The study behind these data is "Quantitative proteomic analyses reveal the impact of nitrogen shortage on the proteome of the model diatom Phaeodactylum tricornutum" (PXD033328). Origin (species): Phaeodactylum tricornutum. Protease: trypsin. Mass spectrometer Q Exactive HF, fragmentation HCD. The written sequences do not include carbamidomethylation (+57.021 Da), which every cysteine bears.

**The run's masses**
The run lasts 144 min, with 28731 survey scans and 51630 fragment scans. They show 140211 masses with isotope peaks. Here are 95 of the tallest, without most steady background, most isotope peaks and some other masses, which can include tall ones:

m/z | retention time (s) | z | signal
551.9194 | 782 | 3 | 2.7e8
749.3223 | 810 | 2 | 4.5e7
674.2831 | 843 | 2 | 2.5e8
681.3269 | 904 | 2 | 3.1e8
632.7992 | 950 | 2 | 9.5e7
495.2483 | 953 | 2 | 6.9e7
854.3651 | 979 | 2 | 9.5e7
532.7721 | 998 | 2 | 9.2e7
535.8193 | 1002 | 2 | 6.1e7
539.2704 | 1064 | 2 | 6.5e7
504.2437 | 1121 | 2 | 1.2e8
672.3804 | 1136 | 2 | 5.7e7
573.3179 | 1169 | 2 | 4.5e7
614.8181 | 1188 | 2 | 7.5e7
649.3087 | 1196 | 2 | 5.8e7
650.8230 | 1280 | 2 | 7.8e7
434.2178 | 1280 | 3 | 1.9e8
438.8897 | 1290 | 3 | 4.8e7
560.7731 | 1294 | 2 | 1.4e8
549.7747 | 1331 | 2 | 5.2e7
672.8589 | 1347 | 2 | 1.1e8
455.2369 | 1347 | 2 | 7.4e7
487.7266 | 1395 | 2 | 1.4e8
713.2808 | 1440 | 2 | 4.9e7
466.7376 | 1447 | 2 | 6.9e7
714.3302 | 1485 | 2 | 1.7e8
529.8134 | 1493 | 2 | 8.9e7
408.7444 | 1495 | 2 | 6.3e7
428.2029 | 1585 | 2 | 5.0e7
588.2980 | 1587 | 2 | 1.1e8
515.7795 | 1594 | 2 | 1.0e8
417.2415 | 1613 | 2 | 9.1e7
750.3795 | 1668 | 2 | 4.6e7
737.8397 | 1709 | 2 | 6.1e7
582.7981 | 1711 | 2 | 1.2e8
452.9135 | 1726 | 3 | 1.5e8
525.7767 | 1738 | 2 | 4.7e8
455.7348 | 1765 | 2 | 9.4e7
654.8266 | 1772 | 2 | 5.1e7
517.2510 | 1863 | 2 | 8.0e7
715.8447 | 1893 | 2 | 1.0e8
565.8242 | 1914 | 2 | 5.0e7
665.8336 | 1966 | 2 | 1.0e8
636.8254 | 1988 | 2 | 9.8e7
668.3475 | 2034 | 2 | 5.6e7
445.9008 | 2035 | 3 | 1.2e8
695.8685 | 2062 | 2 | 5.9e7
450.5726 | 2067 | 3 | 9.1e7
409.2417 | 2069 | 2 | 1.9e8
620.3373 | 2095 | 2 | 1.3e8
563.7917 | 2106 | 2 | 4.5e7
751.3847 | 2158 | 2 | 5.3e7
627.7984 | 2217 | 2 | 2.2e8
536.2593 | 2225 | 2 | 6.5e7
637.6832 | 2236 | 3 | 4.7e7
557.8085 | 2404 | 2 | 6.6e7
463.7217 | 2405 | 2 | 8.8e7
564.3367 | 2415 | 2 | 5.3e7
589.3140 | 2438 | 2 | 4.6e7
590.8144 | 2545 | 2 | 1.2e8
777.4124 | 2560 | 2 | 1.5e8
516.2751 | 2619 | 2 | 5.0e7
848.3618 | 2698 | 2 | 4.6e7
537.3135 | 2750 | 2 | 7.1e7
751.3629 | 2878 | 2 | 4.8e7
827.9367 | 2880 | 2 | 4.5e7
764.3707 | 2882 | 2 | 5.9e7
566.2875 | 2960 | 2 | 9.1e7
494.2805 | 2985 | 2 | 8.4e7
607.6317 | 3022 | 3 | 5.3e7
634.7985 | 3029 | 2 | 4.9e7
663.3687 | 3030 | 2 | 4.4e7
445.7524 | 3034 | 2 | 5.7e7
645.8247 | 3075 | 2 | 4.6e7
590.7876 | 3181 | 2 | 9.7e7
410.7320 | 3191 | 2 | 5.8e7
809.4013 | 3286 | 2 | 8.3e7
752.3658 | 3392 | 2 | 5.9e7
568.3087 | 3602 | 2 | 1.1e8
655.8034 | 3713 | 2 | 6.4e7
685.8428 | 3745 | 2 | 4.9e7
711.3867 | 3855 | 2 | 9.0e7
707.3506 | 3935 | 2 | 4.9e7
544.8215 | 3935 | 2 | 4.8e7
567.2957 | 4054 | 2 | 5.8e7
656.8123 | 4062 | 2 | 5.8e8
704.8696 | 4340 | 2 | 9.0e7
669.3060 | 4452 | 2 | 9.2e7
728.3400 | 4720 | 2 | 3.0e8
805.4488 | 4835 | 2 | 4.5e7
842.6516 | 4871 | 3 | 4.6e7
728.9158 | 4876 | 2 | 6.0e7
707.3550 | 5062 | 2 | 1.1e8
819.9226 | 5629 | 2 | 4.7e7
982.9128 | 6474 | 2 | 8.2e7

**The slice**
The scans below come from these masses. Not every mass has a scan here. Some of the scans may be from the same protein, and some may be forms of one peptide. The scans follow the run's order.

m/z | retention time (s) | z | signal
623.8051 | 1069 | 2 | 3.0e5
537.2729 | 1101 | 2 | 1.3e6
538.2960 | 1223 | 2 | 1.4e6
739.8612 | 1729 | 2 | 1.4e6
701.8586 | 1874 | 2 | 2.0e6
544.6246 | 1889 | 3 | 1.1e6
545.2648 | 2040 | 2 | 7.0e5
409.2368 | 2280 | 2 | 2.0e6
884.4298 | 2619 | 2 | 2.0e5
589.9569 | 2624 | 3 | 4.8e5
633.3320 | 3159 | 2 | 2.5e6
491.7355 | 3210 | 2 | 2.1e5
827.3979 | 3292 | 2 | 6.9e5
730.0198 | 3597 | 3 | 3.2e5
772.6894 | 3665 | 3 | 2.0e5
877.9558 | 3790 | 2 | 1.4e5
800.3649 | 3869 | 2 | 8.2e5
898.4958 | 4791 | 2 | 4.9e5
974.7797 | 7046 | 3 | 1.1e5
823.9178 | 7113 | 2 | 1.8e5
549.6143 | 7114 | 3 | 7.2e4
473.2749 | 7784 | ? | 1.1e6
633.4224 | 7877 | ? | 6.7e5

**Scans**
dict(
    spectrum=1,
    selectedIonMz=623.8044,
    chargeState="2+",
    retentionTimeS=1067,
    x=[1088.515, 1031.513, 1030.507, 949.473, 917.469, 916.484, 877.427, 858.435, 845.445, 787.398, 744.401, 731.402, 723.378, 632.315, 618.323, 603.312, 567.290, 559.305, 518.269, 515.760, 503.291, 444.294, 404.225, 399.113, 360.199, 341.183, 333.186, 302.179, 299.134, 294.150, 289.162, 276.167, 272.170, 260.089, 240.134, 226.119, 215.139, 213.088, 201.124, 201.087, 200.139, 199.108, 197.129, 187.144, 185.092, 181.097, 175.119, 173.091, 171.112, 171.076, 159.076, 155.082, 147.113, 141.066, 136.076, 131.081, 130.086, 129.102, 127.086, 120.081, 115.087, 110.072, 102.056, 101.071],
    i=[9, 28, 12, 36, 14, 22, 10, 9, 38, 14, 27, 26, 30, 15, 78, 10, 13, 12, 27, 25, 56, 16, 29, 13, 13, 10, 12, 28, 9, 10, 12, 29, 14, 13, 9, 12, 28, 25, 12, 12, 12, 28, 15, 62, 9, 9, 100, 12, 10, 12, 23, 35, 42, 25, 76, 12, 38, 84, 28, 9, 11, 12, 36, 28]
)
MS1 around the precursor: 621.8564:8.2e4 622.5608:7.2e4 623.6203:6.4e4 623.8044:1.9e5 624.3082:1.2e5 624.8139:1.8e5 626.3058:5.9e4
Possible peptides:
- ASGDANIDAASVR (99%)
Marked peaks:
a2	131.081
b2-H2O	141.066
b2	159.076
y1	175.119
int(SGD)	260.089
y5	503.291
y6	618.323
y7	731.402
y8	845.445
y9	916.484
y10	1031.513

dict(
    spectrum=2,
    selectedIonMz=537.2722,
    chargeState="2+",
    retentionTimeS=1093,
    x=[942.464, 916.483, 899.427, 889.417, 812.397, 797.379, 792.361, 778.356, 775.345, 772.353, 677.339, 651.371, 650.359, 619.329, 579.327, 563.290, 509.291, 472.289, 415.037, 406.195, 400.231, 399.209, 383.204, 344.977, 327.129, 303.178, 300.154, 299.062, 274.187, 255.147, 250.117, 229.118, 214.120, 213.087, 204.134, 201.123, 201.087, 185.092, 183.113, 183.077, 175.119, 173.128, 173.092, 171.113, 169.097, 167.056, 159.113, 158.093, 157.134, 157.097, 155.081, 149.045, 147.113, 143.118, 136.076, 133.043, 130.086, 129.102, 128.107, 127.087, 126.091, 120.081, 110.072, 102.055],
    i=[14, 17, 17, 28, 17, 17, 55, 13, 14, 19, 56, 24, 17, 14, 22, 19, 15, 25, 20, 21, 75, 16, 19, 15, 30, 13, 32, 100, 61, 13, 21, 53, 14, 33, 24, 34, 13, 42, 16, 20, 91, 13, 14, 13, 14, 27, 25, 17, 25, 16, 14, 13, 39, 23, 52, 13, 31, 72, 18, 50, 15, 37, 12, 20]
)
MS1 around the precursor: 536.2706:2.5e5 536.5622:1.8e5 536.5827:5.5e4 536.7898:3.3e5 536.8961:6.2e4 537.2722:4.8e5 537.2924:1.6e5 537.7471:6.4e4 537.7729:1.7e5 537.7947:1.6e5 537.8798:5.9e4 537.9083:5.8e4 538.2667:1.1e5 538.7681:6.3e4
Possible peptides:
- LAPDNYPGAR (99%)
Marked peaks:
Y immonium	136.076
a2	157.134
y1-NH3	158.093
y1	175.119
y3	303.178
int(PDN)	327.129
y4-NH3	383.204
y4	400.231
y5	563.290
y6	677.339
y7-NH3	775.345
y7	792.361
y8	889.417
b9	899.427

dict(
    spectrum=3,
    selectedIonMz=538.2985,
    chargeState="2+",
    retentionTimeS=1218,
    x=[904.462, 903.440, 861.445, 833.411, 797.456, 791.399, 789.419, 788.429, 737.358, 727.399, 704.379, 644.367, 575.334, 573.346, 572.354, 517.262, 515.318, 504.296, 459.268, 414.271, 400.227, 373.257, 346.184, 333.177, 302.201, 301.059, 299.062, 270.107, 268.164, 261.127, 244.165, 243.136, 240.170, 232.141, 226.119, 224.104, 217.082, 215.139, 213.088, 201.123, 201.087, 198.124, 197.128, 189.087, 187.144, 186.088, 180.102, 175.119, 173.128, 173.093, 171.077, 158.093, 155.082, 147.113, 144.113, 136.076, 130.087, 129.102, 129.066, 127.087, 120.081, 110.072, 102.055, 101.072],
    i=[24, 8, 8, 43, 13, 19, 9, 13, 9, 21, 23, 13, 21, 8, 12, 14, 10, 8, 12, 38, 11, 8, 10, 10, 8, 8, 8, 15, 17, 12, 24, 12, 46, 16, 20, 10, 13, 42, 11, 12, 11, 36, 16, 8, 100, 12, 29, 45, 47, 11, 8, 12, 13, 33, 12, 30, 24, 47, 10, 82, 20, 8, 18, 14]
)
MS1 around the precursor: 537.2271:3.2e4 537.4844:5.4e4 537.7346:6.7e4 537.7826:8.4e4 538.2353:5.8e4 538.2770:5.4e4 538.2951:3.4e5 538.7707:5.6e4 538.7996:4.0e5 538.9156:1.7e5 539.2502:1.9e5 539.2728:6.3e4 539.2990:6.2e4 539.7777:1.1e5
Possible peptides:
- TLATIM[Oxidation]ANPK (25%)
Marked peaks:
y1-H2O	129.102
y1-NH3	130.087
y1	147.113
a2	187.144
b2-H2O	197.128
b2	215.139
y2	244.165
b3-H2O	268.164
y8-CH4SO	797.456
y8	861.445

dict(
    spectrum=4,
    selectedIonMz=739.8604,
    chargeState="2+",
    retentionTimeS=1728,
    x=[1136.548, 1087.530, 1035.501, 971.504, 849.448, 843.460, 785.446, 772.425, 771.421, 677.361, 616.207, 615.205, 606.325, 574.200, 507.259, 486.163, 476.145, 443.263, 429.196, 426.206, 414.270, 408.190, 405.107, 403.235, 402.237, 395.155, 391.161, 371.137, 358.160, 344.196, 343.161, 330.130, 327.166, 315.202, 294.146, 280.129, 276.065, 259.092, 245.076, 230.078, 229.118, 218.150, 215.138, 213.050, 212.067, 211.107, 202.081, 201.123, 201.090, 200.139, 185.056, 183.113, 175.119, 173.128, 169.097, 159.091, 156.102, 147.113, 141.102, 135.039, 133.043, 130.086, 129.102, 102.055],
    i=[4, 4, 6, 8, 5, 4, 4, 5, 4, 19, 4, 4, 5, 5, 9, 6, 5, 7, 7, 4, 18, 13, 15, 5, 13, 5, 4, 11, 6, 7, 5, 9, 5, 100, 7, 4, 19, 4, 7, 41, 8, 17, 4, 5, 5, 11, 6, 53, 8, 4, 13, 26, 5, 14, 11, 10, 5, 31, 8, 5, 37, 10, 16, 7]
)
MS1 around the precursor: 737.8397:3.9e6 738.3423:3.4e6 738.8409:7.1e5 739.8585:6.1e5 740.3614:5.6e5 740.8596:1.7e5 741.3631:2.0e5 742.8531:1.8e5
Possible peptides:
- DNLTGEGSVVVNM[Oxidation]K (99%)
Marked peaks:
E immonium	102.055
y1-H2O	129.102
y1-NH3	130.086
y1	147.113
a2	202.081
b2-H2O	212.067
b2-NH3	213.050
b2	230.078
y2	294.146
b3	343.161
y3-NH3	391.161
y3	408.190
y4-CH4SO	443.263
y4	507.259
y5	606.325
y8-CH4SO	785.446
y8	849.448
y10	1035.501
y11	1136.548

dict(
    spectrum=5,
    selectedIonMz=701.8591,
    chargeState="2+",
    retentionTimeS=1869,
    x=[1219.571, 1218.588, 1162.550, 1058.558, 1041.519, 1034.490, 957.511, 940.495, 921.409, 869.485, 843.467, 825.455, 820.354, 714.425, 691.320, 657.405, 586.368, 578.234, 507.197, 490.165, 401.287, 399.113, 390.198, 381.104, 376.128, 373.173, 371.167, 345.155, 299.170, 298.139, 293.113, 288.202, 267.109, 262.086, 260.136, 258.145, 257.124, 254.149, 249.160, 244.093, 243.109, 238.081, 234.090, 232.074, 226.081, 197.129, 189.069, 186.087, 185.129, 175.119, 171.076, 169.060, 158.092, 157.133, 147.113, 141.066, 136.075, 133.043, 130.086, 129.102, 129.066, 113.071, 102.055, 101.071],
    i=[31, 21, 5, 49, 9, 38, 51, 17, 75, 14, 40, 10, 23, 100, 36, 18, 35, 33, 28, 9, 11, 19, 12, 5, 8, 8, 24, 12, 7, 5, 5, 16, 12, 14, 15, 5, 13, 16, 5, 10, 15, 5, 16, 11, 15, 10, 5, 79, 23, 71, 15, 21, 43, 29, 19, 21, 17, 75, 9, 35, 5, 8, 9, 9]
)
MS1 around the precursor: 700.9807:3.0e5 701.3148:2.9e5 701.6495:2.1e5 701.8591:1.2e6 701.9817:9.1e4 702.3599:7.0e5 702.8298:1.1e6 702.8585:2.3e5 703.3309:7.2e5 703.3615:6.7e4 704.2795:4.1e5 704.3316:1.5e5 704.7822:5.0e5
Possible peptides:
- LACTNEGAGQILR (99%)
Marked peaks:
Q immonium	101.071
E immonium	102.055
C(cam) immonium	133.043
a2	157.133
y1-NH3	158.092
y1	175.119
b2	185.129
int(GAG)	186.087
int(AGQ)	257.124
y2	288.202
int(GQI)	299.170
b3	345.155
int(CTN)	376.128
y3	401.287
y5	586.368
y6	657.405
y7	714.425
y8-H2O	825.455
y8	843.467
y9	957.511
y10	1058.558
y11	1218.588

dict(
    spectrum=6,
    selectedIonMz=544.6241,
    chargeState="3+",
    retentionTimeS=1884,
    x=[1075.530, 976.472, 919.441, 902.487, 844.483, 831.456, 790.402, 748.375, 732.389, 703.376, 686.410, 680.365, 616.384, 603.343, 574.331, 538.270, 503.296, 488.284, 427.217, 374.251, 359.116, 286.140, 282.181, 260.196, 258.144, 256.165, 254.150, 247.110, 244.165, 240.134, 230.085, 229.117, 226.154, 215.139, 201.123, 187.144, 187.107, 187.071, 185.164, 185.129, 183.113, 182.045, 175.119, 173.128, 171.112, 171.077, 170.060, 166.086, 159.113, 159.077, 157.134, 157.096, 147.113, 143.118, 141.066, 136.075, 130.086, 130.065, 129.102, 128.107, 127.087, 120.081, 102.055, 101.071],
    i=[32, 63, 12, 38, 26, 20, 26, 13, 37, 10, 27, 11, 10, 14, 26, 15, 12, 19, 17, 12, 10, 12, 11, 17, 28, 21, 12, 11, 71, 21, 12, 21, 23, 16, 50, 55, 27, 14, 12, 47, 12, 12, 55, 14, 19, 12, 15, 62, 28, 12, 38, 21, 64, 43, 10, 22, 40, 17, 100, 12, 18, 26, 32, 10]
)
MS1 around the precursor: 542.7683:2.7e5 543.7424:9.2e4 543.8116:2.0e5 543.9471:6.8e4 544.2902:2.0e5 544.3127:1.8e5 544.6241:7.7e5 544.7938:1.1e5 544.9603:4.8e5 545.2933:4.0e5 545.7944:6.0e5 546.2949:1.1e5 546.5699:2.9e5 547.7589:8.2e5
Possible peptides:
- VGTLSVVGESEAEAKR (99%)
Marked peaks:
E immonium	102.055
a2	129.102
b2	157.096
y1	175.119
b3-H2O	240.134
b3	258.144
int(VGE)	286.140
y3	374.251
y4	503.296
y10 2+	538.270
y5	574.331
y6	703.376
y7	790.402
y8	919.441
y9	976.472
y10	1075.530
Likely also present: LAAVEETVVR/2 at m/z 543.81, with b2 185.129, b3 256.165, y5 603.343, y6 732.389, y7 831.456, y8 902.487

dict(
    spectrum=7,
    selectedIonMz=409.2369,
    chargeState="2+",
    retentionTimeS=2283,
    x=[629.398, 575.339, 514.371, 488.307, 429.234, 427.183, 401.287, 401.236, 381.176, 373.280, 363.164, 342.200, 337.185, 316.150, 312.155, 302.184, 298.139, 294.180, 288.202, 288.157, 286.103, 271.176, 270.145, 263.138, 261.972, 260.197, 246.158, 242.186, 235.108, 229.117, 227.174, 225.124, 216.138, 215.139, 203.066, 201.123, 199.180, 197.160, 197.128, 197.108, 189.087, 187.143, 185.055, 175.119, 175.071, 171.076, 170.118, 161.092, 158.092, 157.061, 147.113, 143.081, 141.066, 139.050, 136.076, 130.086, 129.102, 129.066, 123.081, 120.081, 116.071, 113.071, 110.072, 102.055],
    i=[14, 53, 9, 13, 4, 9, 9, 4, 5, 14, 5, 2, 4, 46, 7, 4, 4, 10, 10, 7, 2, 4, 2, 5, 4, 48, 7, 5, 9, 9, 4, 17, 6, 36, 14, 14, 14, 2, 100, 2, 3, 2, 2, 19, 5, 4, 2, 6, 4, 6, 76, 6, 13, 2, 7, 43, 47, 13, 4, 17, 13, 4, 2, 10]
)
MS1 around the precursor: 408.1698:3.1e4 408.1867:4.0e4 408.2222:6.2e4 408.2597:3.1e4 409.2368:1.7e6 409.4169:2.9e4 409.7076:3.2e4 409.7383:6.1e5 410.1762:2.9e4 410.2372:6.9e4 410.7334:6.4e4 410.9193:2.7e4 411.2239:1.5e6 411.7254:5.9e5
Possible peptides:
- ELSDIIK (99%)
Marked peaks:
a1	102.055
y1-H2O	129.102
y1-NH3	130.086
y1	147.113
a2	215.139
b2-H2O	225.124
y2-H2O	242.186
y2	260.197
int(LSD-H2O)	298.139
b3-H2O	312.155
int(LSD)	316.150
int(DII)	342.200
y3	373.280
b4-H2O	427.183
int(LSDI)	429.234
y4	488.307
y5	575.339

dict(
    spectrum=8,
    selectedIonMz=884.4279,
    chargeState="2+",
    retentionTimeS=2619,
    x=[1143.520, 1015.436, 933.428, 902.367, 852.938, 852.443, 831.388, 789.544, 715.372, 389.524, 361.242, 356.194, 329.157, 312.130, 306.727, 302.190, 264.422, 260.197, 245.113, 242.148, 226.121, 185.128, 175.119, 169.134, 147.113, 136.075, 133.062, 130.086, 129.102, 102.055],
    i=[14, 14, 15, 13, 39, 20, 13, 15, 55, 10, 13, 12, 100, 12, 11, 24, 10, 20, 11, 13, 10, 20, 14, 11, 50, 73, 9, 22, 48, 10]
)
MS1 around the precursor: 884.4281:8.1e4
Possible peptides:
- RGDPVM[Oxidation]DDLQYTTLK (90%)
Marked peaks:
y1-H2O	129.102
y1-NH3	130.086
Y immonium	136.075
y1	147.113
int(LQ)	242.148
y2	260.197
b3-NH3	312.130
b3	329.157
y3	361.242
b8	902.367
b9	1015.436
b10	1143.520

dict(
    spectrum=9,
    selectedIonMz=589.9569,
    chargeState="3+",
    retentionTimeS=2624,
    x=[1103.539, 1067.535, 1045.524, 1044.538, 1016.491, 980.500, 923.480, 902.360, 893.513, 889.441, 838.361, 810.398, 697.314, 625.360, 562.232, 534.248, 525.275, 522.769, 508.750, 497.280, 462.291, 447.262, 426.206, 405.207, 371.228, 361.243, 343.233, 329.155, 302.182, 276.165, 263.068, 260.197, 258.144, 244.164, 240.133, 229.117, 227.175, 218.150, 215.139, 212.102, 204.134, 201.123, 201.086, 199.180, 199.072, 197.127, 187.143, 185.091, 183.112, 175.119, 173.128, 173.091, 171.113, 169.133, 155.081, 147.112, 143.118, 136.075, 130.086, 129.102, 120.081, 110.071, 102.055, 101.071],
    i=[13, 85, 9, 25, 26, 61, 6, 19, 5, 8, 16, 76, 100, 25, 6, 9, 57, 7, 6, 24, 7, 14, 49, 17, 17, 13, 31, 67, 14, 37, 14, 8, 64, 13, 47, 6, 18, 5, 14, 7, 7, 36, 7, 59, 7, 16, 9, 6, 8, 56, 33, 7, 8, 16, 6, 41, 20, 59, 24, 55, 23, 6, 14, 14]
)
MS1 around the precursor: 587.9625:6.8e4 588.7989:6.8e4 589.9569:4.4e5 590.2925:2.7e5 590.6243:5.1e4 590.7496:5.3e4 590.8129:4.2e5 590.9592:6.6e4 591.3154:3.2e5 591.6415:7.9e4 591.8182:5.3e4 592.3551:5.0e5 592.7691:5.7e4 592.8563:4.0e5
The same neutral mass as scan 8, in a different charge state and at about the same time. Shared peaks include that scan's b3, b8, y1, y2 and y3.
Possible peptides:
- RGDPVM[Oxidation]DDLQYTTLK (99%)
Marked peaks:
Q immonium	101.071
y1-H2O	129.102
y1-NH3	130.086
Y immonium	136.075
y1	147.112
y2	260.197
b3	329.155
y3-H2O	343.233
y3	361.243
b4	426.206
y4	462.291
a5	497.280
b5	525.275
b8-CH4SO	838.361
b8	902.360
Likely also present: ISGLIYEETR/2 at m/z 590.82, with y1 175.119, b2 201.123, b3 258.144, y2 276.165, b4 371.228, y3 405.207, y4 534.248, y5 697.314, y6 810.398, y7 923.480, y8 980.500, y9 1067.535

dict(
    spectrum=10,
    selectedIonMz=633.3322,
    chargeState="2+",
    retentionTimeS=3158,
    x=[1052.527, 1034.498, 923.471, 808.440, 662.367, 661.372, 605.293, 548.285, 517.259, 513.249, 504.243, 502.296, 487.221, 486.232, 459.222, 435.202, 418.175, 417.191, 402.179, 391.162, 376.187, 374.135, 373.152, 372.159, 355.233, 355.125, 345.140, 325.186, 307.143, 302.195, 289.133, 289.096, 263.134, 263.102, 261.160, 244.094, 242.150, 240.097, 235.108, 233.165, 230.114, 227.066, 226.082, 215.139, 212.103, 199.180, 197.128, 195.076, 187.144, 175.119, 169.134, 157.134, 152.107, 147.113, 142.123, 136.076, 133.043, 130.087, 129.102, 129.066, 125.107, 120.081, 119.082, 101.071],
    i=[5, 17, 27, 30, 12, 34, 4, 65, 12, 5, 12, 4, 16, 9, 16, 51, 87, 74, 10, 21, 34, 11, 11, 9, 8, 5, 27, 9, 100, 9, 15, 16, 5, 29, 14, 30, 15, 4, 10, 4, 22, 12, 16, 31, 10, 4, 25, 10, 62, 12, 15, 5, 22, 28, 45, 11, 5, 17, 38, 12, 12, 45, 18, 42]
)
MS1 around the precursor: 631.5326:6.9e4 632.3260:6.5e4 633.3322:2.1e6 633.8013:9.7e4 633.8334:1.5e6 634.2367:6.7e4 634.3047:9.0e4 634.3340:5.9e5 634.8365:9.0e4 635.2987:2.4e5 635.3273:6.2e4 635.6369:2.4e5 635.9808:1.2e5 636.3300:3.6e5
Possible peptides:
- LTQDFLIQCK (99%)
Marked peaks:
Q immonium	101.071
F immonium	120.081
y1-H2O	129.102
y1-NH3	130.087
C(cam) immonium	133.043
y1	147.113
a2	187.144
b2-H2O	197.128
int(TQ-H2O)	212.103
b2	215.139
int(TQ)	230.114
int(FL-CO)	233.165
int(DF-CO)	235.108
int(IQ)	242.150
int(QD)	244.094
int(FL)	261.160
int(DF)	263.102
int(QC)	289.096
y2-H2O	289.133
y2	307.143
b3-H2O	325.186
int(TQD)	345.140
int(LIQ)	355.233
int(DFL)	376.187
int(QDF)	391.162
int(IQC)	402.179
y3-H2O	417.191
y3-NH3	418.175
y3	435.202
int(QDFL)	504.243
y8-H2O 2+	517.259
y4	548.285
b5	605.293
y5	661.372
y6	808.440
y7	923.471
y8-NH3	1034.498

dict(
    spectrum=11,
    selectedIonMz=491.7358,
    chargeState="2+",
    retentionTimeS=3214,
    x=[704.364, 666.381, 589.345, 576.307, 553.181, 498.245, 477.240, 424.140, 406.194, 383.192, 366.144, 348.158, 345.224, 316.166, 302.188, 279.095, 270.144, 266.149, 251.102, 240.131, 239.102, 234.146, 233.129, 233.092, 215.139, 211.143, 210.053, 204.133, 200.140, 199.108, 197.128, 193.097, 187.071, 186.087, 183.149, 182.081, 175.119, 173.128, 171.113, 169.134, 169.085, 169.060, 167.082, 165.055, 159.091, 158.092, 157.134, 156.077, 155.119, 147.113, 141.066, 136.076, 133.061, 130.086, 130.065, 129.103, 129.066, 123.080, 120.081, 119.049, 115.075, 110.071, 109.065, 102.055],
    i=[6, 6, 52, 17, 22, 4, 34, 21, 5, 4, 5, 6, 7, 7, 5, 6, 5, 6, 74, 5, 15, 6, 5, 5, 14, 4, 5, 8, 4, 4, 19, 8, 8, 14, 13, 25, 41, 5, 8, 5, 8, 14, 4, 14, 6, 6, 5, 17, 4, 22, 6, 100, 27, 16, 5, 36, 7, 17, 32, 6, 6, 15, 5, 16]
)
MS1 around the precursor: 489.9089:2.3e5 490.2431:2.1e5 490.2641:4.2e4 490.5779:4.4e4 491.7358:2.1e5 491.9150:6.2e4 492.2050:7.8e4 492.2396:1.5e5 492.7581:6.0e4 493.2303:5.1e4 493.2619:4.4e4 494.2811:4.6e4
Possible peptides:
- DYDPFAVR (90%)
Marked peaks:
F immonium	120.081
Y immonium	136.076
y1-NH3	158.092
y1	175.119
a2	251.102
b2	279.095
int(PFA)	316.166
y3	345.224
y5	589.345
y6	704.364

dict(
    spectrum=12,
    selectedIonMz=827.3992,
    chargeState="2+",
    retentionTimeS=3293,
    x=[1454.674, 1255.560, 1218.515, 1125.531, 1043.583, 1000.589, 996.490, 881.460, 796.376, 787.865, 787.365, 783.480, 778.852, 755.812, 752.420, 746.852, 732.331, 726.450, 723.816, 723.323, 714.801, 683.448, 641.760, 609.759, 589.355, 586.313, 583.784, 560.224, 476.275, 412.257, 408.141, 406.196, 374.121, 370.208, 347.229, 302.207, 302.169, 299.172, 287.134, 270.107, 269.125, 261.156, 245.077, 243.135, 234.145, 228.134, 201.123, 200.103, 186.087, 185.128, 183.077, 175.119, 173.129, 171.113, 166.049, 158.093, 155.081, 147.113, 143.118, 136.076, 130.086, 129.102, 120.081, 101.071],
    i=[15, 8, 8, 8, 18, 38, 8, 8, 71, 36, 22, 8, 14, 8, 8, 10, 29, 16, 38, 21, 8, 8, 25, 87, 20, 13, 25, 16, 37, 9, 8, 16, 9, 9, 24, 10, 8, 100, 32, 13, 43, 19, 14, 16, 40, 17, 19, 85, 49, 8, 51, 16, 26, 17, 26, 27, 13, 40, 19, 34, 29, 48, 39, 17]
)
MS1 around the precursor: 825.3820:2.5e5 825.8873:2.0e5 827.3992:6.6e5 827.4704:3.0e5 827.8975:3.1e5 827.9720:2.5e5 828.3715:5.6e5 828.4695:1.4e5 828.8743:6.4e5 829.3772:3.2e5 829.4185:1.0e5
Possible peptides:
- AQSLEEDEYIELSK (99%)
Marked peaks:
Q immonium	101.071
y1-H2O	129.102
y1-NH3	130.086
Y immonium	136.076
y1	147.113
b2-NH3	183.077
b2	200.103
y2	234.145
b3-H2O	269.125
b3-NH3	270.107
b3	287.134
y3	347.229
int(EED)	374.121
int(EYI)	406.196
int(DEY)	408.141
y4	476.275
y5	589.355
y6	752.420
y7	881.460
y8	996.490
y9	1125.531

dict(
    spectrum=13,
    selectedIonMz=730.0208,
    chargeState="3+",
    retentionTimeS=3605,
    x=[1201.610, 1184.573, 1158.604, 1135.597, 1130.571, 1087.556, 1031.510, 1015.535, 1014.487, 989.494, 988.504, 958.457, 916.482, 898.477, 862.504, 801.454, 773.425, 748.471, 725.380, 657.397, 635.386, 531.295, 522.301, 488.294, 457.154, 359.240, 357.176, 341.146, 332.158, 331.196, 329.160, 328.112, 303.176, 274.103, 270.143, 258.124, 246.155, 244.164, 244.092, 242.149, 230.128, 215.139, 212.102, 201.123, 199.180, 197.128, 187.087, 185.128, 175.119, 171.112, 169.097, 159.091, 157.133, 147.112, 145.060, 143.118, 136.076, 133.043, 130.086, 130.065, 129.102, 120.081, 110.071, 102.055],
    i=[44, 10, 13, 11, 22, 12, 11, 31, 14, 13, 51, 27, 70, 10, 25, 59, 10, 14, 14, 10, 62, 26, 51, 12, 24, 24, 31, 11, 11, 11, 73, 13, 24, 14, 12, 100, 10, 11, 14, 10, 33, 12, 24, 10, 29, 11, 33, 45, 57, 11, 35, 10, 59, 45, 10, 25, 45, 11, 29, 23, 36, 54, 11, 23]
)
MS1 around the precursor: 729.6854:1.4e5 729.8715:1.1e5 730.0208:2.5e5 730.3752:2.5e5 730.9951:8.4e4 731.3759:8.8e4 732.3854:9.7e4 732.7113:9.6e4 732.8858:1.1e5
Possible peptides:
- TADDLTPDDEVVDGSGNIVVR via the M+1 peak (90%)
Marked peaks:
E immonium	102.055
y1	175.119
y6	657.397
y8	801.454
y9-H2O	898.477
y9	916.482
y10	1015.535

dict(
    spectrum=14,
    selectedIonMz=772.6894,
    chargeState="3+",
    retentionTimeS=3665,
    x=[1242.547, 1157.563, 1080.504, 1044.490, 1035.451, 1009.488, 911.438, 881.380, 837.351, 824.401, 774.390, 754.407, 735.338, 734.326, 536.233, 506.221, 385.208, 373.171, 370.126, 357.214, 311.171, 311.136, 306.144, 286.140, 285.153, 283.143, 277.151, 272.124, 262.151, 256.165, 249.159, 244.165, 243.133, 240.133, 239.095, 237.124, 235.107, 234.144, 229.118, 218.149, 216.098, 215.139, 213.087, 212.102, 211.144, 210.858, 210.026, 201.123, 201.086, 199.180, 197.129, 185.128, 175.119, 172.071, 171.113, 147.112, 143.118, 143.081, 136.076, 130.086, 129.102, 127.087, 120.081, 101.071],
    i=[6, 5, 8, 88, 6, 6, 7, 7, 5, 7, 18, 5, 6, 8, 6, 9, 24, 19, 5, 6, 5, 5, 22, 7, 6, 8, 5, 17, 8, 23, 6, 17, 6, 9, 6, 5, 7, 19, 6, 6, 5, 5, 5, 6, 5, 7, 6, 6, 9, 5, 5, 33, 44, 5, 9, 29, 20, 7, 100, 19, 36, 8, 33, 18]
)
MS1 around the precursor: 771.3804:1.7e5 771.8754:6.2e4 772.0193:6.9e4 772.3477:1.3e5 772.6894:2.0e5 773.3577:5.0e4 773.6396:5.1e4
Possible peptides: no peptide assigned

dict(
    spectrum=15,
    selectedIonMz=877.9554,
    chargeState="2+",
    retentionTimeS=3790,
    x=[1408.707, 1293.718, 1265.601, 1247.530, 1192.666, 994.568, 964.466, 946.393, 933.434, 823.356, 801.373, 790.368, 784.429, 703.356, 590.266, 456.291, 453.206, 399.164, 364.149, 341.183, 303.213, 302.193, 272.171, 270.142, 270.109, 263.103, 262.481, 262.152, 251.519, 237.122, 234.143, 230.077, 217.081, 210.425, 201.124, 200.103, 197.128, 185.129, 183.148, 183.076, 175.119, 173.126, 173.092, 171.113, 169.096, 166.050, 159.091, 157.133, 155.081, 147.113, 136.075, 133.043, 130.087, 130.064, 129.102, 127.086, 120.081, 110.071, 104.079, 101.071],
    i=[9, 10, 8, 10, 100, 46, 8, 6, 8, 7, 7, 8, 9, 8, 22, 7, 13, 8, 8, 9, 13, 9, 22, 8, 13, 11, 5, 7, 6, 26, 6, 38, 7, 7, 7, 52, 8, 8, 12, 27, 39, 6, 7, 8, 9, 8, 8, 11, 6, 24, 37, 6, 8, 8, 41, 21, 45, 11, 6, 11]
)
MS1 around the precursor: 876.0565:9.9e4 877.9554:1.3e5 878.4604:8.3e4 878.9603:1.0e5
Possible peptides:
- AQFDTPTPIQAEALPR (99%)
Marked peaks:
Q immonium	101.071
F immonium	120.081
y1	175.119
b2-NH3	183.076
b2	200.103
y2	272.171
int(FDT)	364.149
y4	456.291
y7	784.429
y9	994.568
y11	1192.666
y12	1293.718

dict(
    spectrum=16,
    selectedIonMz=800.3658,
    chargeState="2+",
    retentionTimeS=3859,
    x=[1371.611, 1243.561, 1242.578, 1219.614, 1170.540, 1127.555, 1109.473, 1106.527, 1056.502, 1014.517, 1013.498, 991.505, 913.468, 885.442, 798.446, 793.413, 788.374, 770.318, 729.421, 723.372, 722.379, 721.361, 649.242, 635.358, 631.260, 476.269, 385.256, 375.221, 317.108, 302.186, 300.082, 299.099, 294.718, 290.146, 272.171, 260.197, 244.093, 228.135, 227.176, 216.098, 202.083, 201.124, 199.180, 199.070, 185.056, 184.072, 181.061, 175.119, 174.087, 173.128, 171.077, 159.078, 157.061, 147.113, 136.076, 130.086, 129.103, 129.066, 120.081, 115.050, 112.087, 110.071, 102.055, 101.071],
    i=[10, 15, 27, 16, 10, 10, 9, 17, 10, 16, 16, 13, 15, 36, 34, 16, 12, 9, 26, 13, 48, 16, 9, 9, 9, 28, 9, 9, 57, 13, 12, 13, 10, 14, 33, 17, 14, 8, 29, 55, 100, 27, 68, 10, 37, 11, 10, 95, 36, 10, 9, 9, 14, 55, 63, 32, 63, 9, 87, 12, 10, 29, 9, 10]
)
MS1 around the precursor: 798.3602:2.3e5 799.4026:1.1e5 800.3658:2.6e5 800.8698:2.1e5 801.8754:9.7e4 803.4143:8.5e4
Possible peptides:
- NSDLDFDGM[Oxidation]ITDIK (99%)
Marked peaks:
F immonium	120.081
y1-H2O	129.103
y1-NH3	130.086
y1	147.113
a2	174.087
b2-H2O	184.072
b2-NH3	185.056
b2	202.083
y2	260.197
b3-H2O	299.099
b3-NH3	300.082
b3	317.108
y3	375.221
y4	476.269
y7	793.413
y9-CH4SO	991.505
y10	1170.540
y11-CH4SO	1219.614

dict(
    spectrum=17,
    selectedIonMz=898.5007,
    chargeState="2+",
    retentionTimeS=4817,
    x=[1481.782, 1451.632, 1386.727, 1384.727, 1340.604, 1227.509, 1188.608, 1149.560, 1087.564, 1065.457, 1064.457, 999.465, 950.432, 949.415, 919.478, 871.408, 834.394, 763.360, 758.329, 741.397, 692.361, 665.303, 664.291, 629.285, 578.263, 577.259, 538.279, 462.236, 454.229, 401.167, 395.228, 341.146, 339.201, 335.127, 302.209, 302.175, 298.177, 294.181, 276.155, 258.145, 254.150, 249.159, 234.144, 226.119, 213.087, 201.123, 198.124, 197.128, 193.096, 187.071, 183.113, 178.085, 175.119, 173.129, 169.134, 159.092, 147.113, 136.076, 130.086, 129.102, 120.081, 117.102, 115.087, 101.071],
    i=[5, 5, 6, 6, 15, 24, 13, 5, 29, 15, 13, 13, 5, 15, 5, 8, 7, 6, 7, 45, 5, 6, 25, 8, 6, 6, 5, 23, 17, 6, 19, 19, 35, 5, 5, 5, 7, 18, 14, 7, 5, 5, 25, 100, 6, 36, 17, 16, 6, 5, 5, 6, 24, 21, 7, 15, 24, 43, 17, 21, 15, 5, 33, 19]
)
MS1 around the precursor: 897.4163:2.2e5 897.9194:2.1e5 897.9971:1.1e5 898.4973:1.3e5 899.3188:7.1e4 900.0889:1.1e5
Possible peptides:
- SLLPPVTPAELNTEVSK via the M+1 peak (99%)
Marked peaks:
y1-H2O	129.102
y1-NH3	130.086
y1	147.113
a2	173.129
b2-H2O	183.113
b2	201.123
y2	234.144
int(PPV)	294.181
int(PVT)	298.177
int(PPVT)	395.228
y14 2+	741.397
y8	919.478
y10	1087.564
y11	1188.608
y13	1384.727
y14	1481.782

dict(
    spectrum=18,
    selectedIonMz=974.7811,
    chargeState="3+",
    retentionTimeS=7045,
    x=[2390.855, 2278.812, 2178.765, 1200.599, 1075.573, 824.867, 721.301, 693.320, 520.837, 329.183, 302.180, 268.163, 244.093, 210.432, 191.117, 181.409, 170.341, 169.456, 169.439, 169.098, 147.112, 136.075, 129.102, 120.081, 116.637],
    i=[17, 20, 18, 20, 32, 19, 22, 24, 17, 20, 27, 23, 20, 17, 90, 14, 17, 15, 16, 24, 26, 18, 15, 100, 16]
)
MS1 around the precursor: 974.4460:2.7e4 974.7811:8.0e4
Possible peptides: unidentified

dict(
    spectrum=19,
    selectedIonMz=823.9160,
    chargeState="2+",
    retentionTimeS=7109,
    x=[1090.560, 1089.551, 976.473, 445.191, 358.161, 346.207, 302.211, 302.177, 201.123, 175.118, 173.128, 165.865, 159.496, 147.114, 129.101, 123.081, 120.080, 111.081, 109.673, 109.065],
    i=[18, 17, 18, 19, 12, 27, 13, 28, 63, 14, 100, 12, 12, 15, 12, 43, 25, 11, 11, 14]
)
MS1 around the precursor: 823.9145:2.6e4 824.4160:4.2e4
Possible peptides:
- SLEDILLDTWDAGAK (90%)
Marked peaks:
y1-H2O	129.101
y1	147.114
a2	173.128
b2	201.123
y4	346.207
int(LED)	358.161
b4	445.191
y9	976.473
y10	1089.551
y10 isotope	1090.560

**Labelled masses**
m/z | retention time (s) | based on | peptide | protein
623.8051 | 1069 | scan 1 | ASGDANIDAASVR | Aspartate aminotransferase (A0A8J9X9Q8)
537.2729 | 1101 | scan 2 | LAPDNYPGAR | ycf3
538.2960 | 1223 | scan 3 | TLATIM[Oxidation]ANPK (only a guess) | Uncharacterized protein (A0A8J9TEY1), if the peptide is right
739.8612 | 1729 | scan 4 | DNLTGEGSVVVNM[Oxidation]K | Uncharacterized protein (A0A8J9TEY1)
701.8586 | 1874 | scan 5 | LACTNEGAGQILR | Uncharacterized protein (A0A8J9TEY1)
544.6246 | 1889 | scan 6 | VGTLSVVGESEAEAKR | Aspartate aminotransferase (A0A8J9X9Q8)
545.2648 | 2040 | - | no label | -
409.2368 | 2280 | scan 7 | ELSDIIK | Aspartate aminotransferase (A0A8J9X9Q8)
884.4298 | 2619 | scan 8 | RGDPVM[Oxidation]DDLQYTTLK | Uncharacterized protein (A0A8J9TEY1)
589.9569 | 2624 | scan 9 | RGDPVM[Oxidation]DDLQYTTLK | Uncharacterized protein (A0A8J9TEY1)
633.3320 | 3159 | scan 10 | LTQDFLIQCK | Aspartate aminotransferase (A0A8J9X9Q8)
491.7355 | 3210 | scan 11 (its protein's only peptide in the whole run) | DYDPFAVR | Calponin-homology (CH) domain-containing protein (A0A8J9TEN1) (rests on one peptide)
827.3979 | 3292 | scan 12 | AQSLEEDEYIELSK | ycf3
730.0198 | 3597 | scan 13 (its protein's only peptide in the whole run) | TADDLTPDDEVVDGSGNIVVR via the M+1 peak | Uncharacterized protein (A0A8J9SHR0) (rests on one peptide)
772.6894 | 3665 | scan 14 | no label | -
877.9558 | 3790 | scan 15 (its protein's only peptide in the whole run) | AQFDTPTPIQAEALPR | Uncharacterized protein (A0A8J9TBJ5) (rests on one peptide)
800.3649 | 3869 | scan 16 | NSDLDFDGM[Oxidation]ITDIK | Aspartate aminotransferase (A0A8J9X9Q8)
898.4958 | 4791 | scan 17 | SLLPPVTPAELNTEVSK via the M+1 peak | Uncharacterized protein (A0A8J9TEY1)
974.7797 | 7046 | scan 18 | no label | -
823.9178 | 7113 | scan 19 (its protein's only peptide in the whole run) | SLEDILLDTWDAGAK | Uncharacterized protein (A0A8J9SHR0) (rests on one peptide)
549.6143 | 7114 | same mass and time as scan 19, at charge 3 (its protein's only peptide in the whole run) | SLEDILLDTWDAGAK | Uncharacterized protein (A0A8J9SHR0) (rests on one peptide)
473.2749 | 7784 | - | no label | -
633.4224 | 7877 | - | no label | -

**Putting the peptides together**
- Scans 1, 6, 7, 10 and 16: 5 peptides of Aspartate aminotransferase (PTTT1_LOCUS37466, A0A8J9X9Q8). These scans cover residues 85-98, 127-133, 149-161, 187-202 and 235-244 of its 329 residues.
- Scans 2 and 12: 2 peptides of Photosystem I assembly protein Ycf3 (ycf3, A0T0D3). These scans cover residues 117-130 and 146-155 of its 168 residues.
- Scans 4, 5, 8, 9 and 17: 4 peptides of Uncharacterized protein (PTTT1_LOCUS7165, A0A8J9TEY1). These scans cover residues 72-101, 170-183 and 198-212 of its 246 residues. Scan 3 may belong here too.
- Scans 13 and 19: 2 peptides of Uncharacterized protein (PTTT1_LOCUS47041, A0A8J9SHR0). These scans cover residues 88-108 and 122-136 of its 258 residues.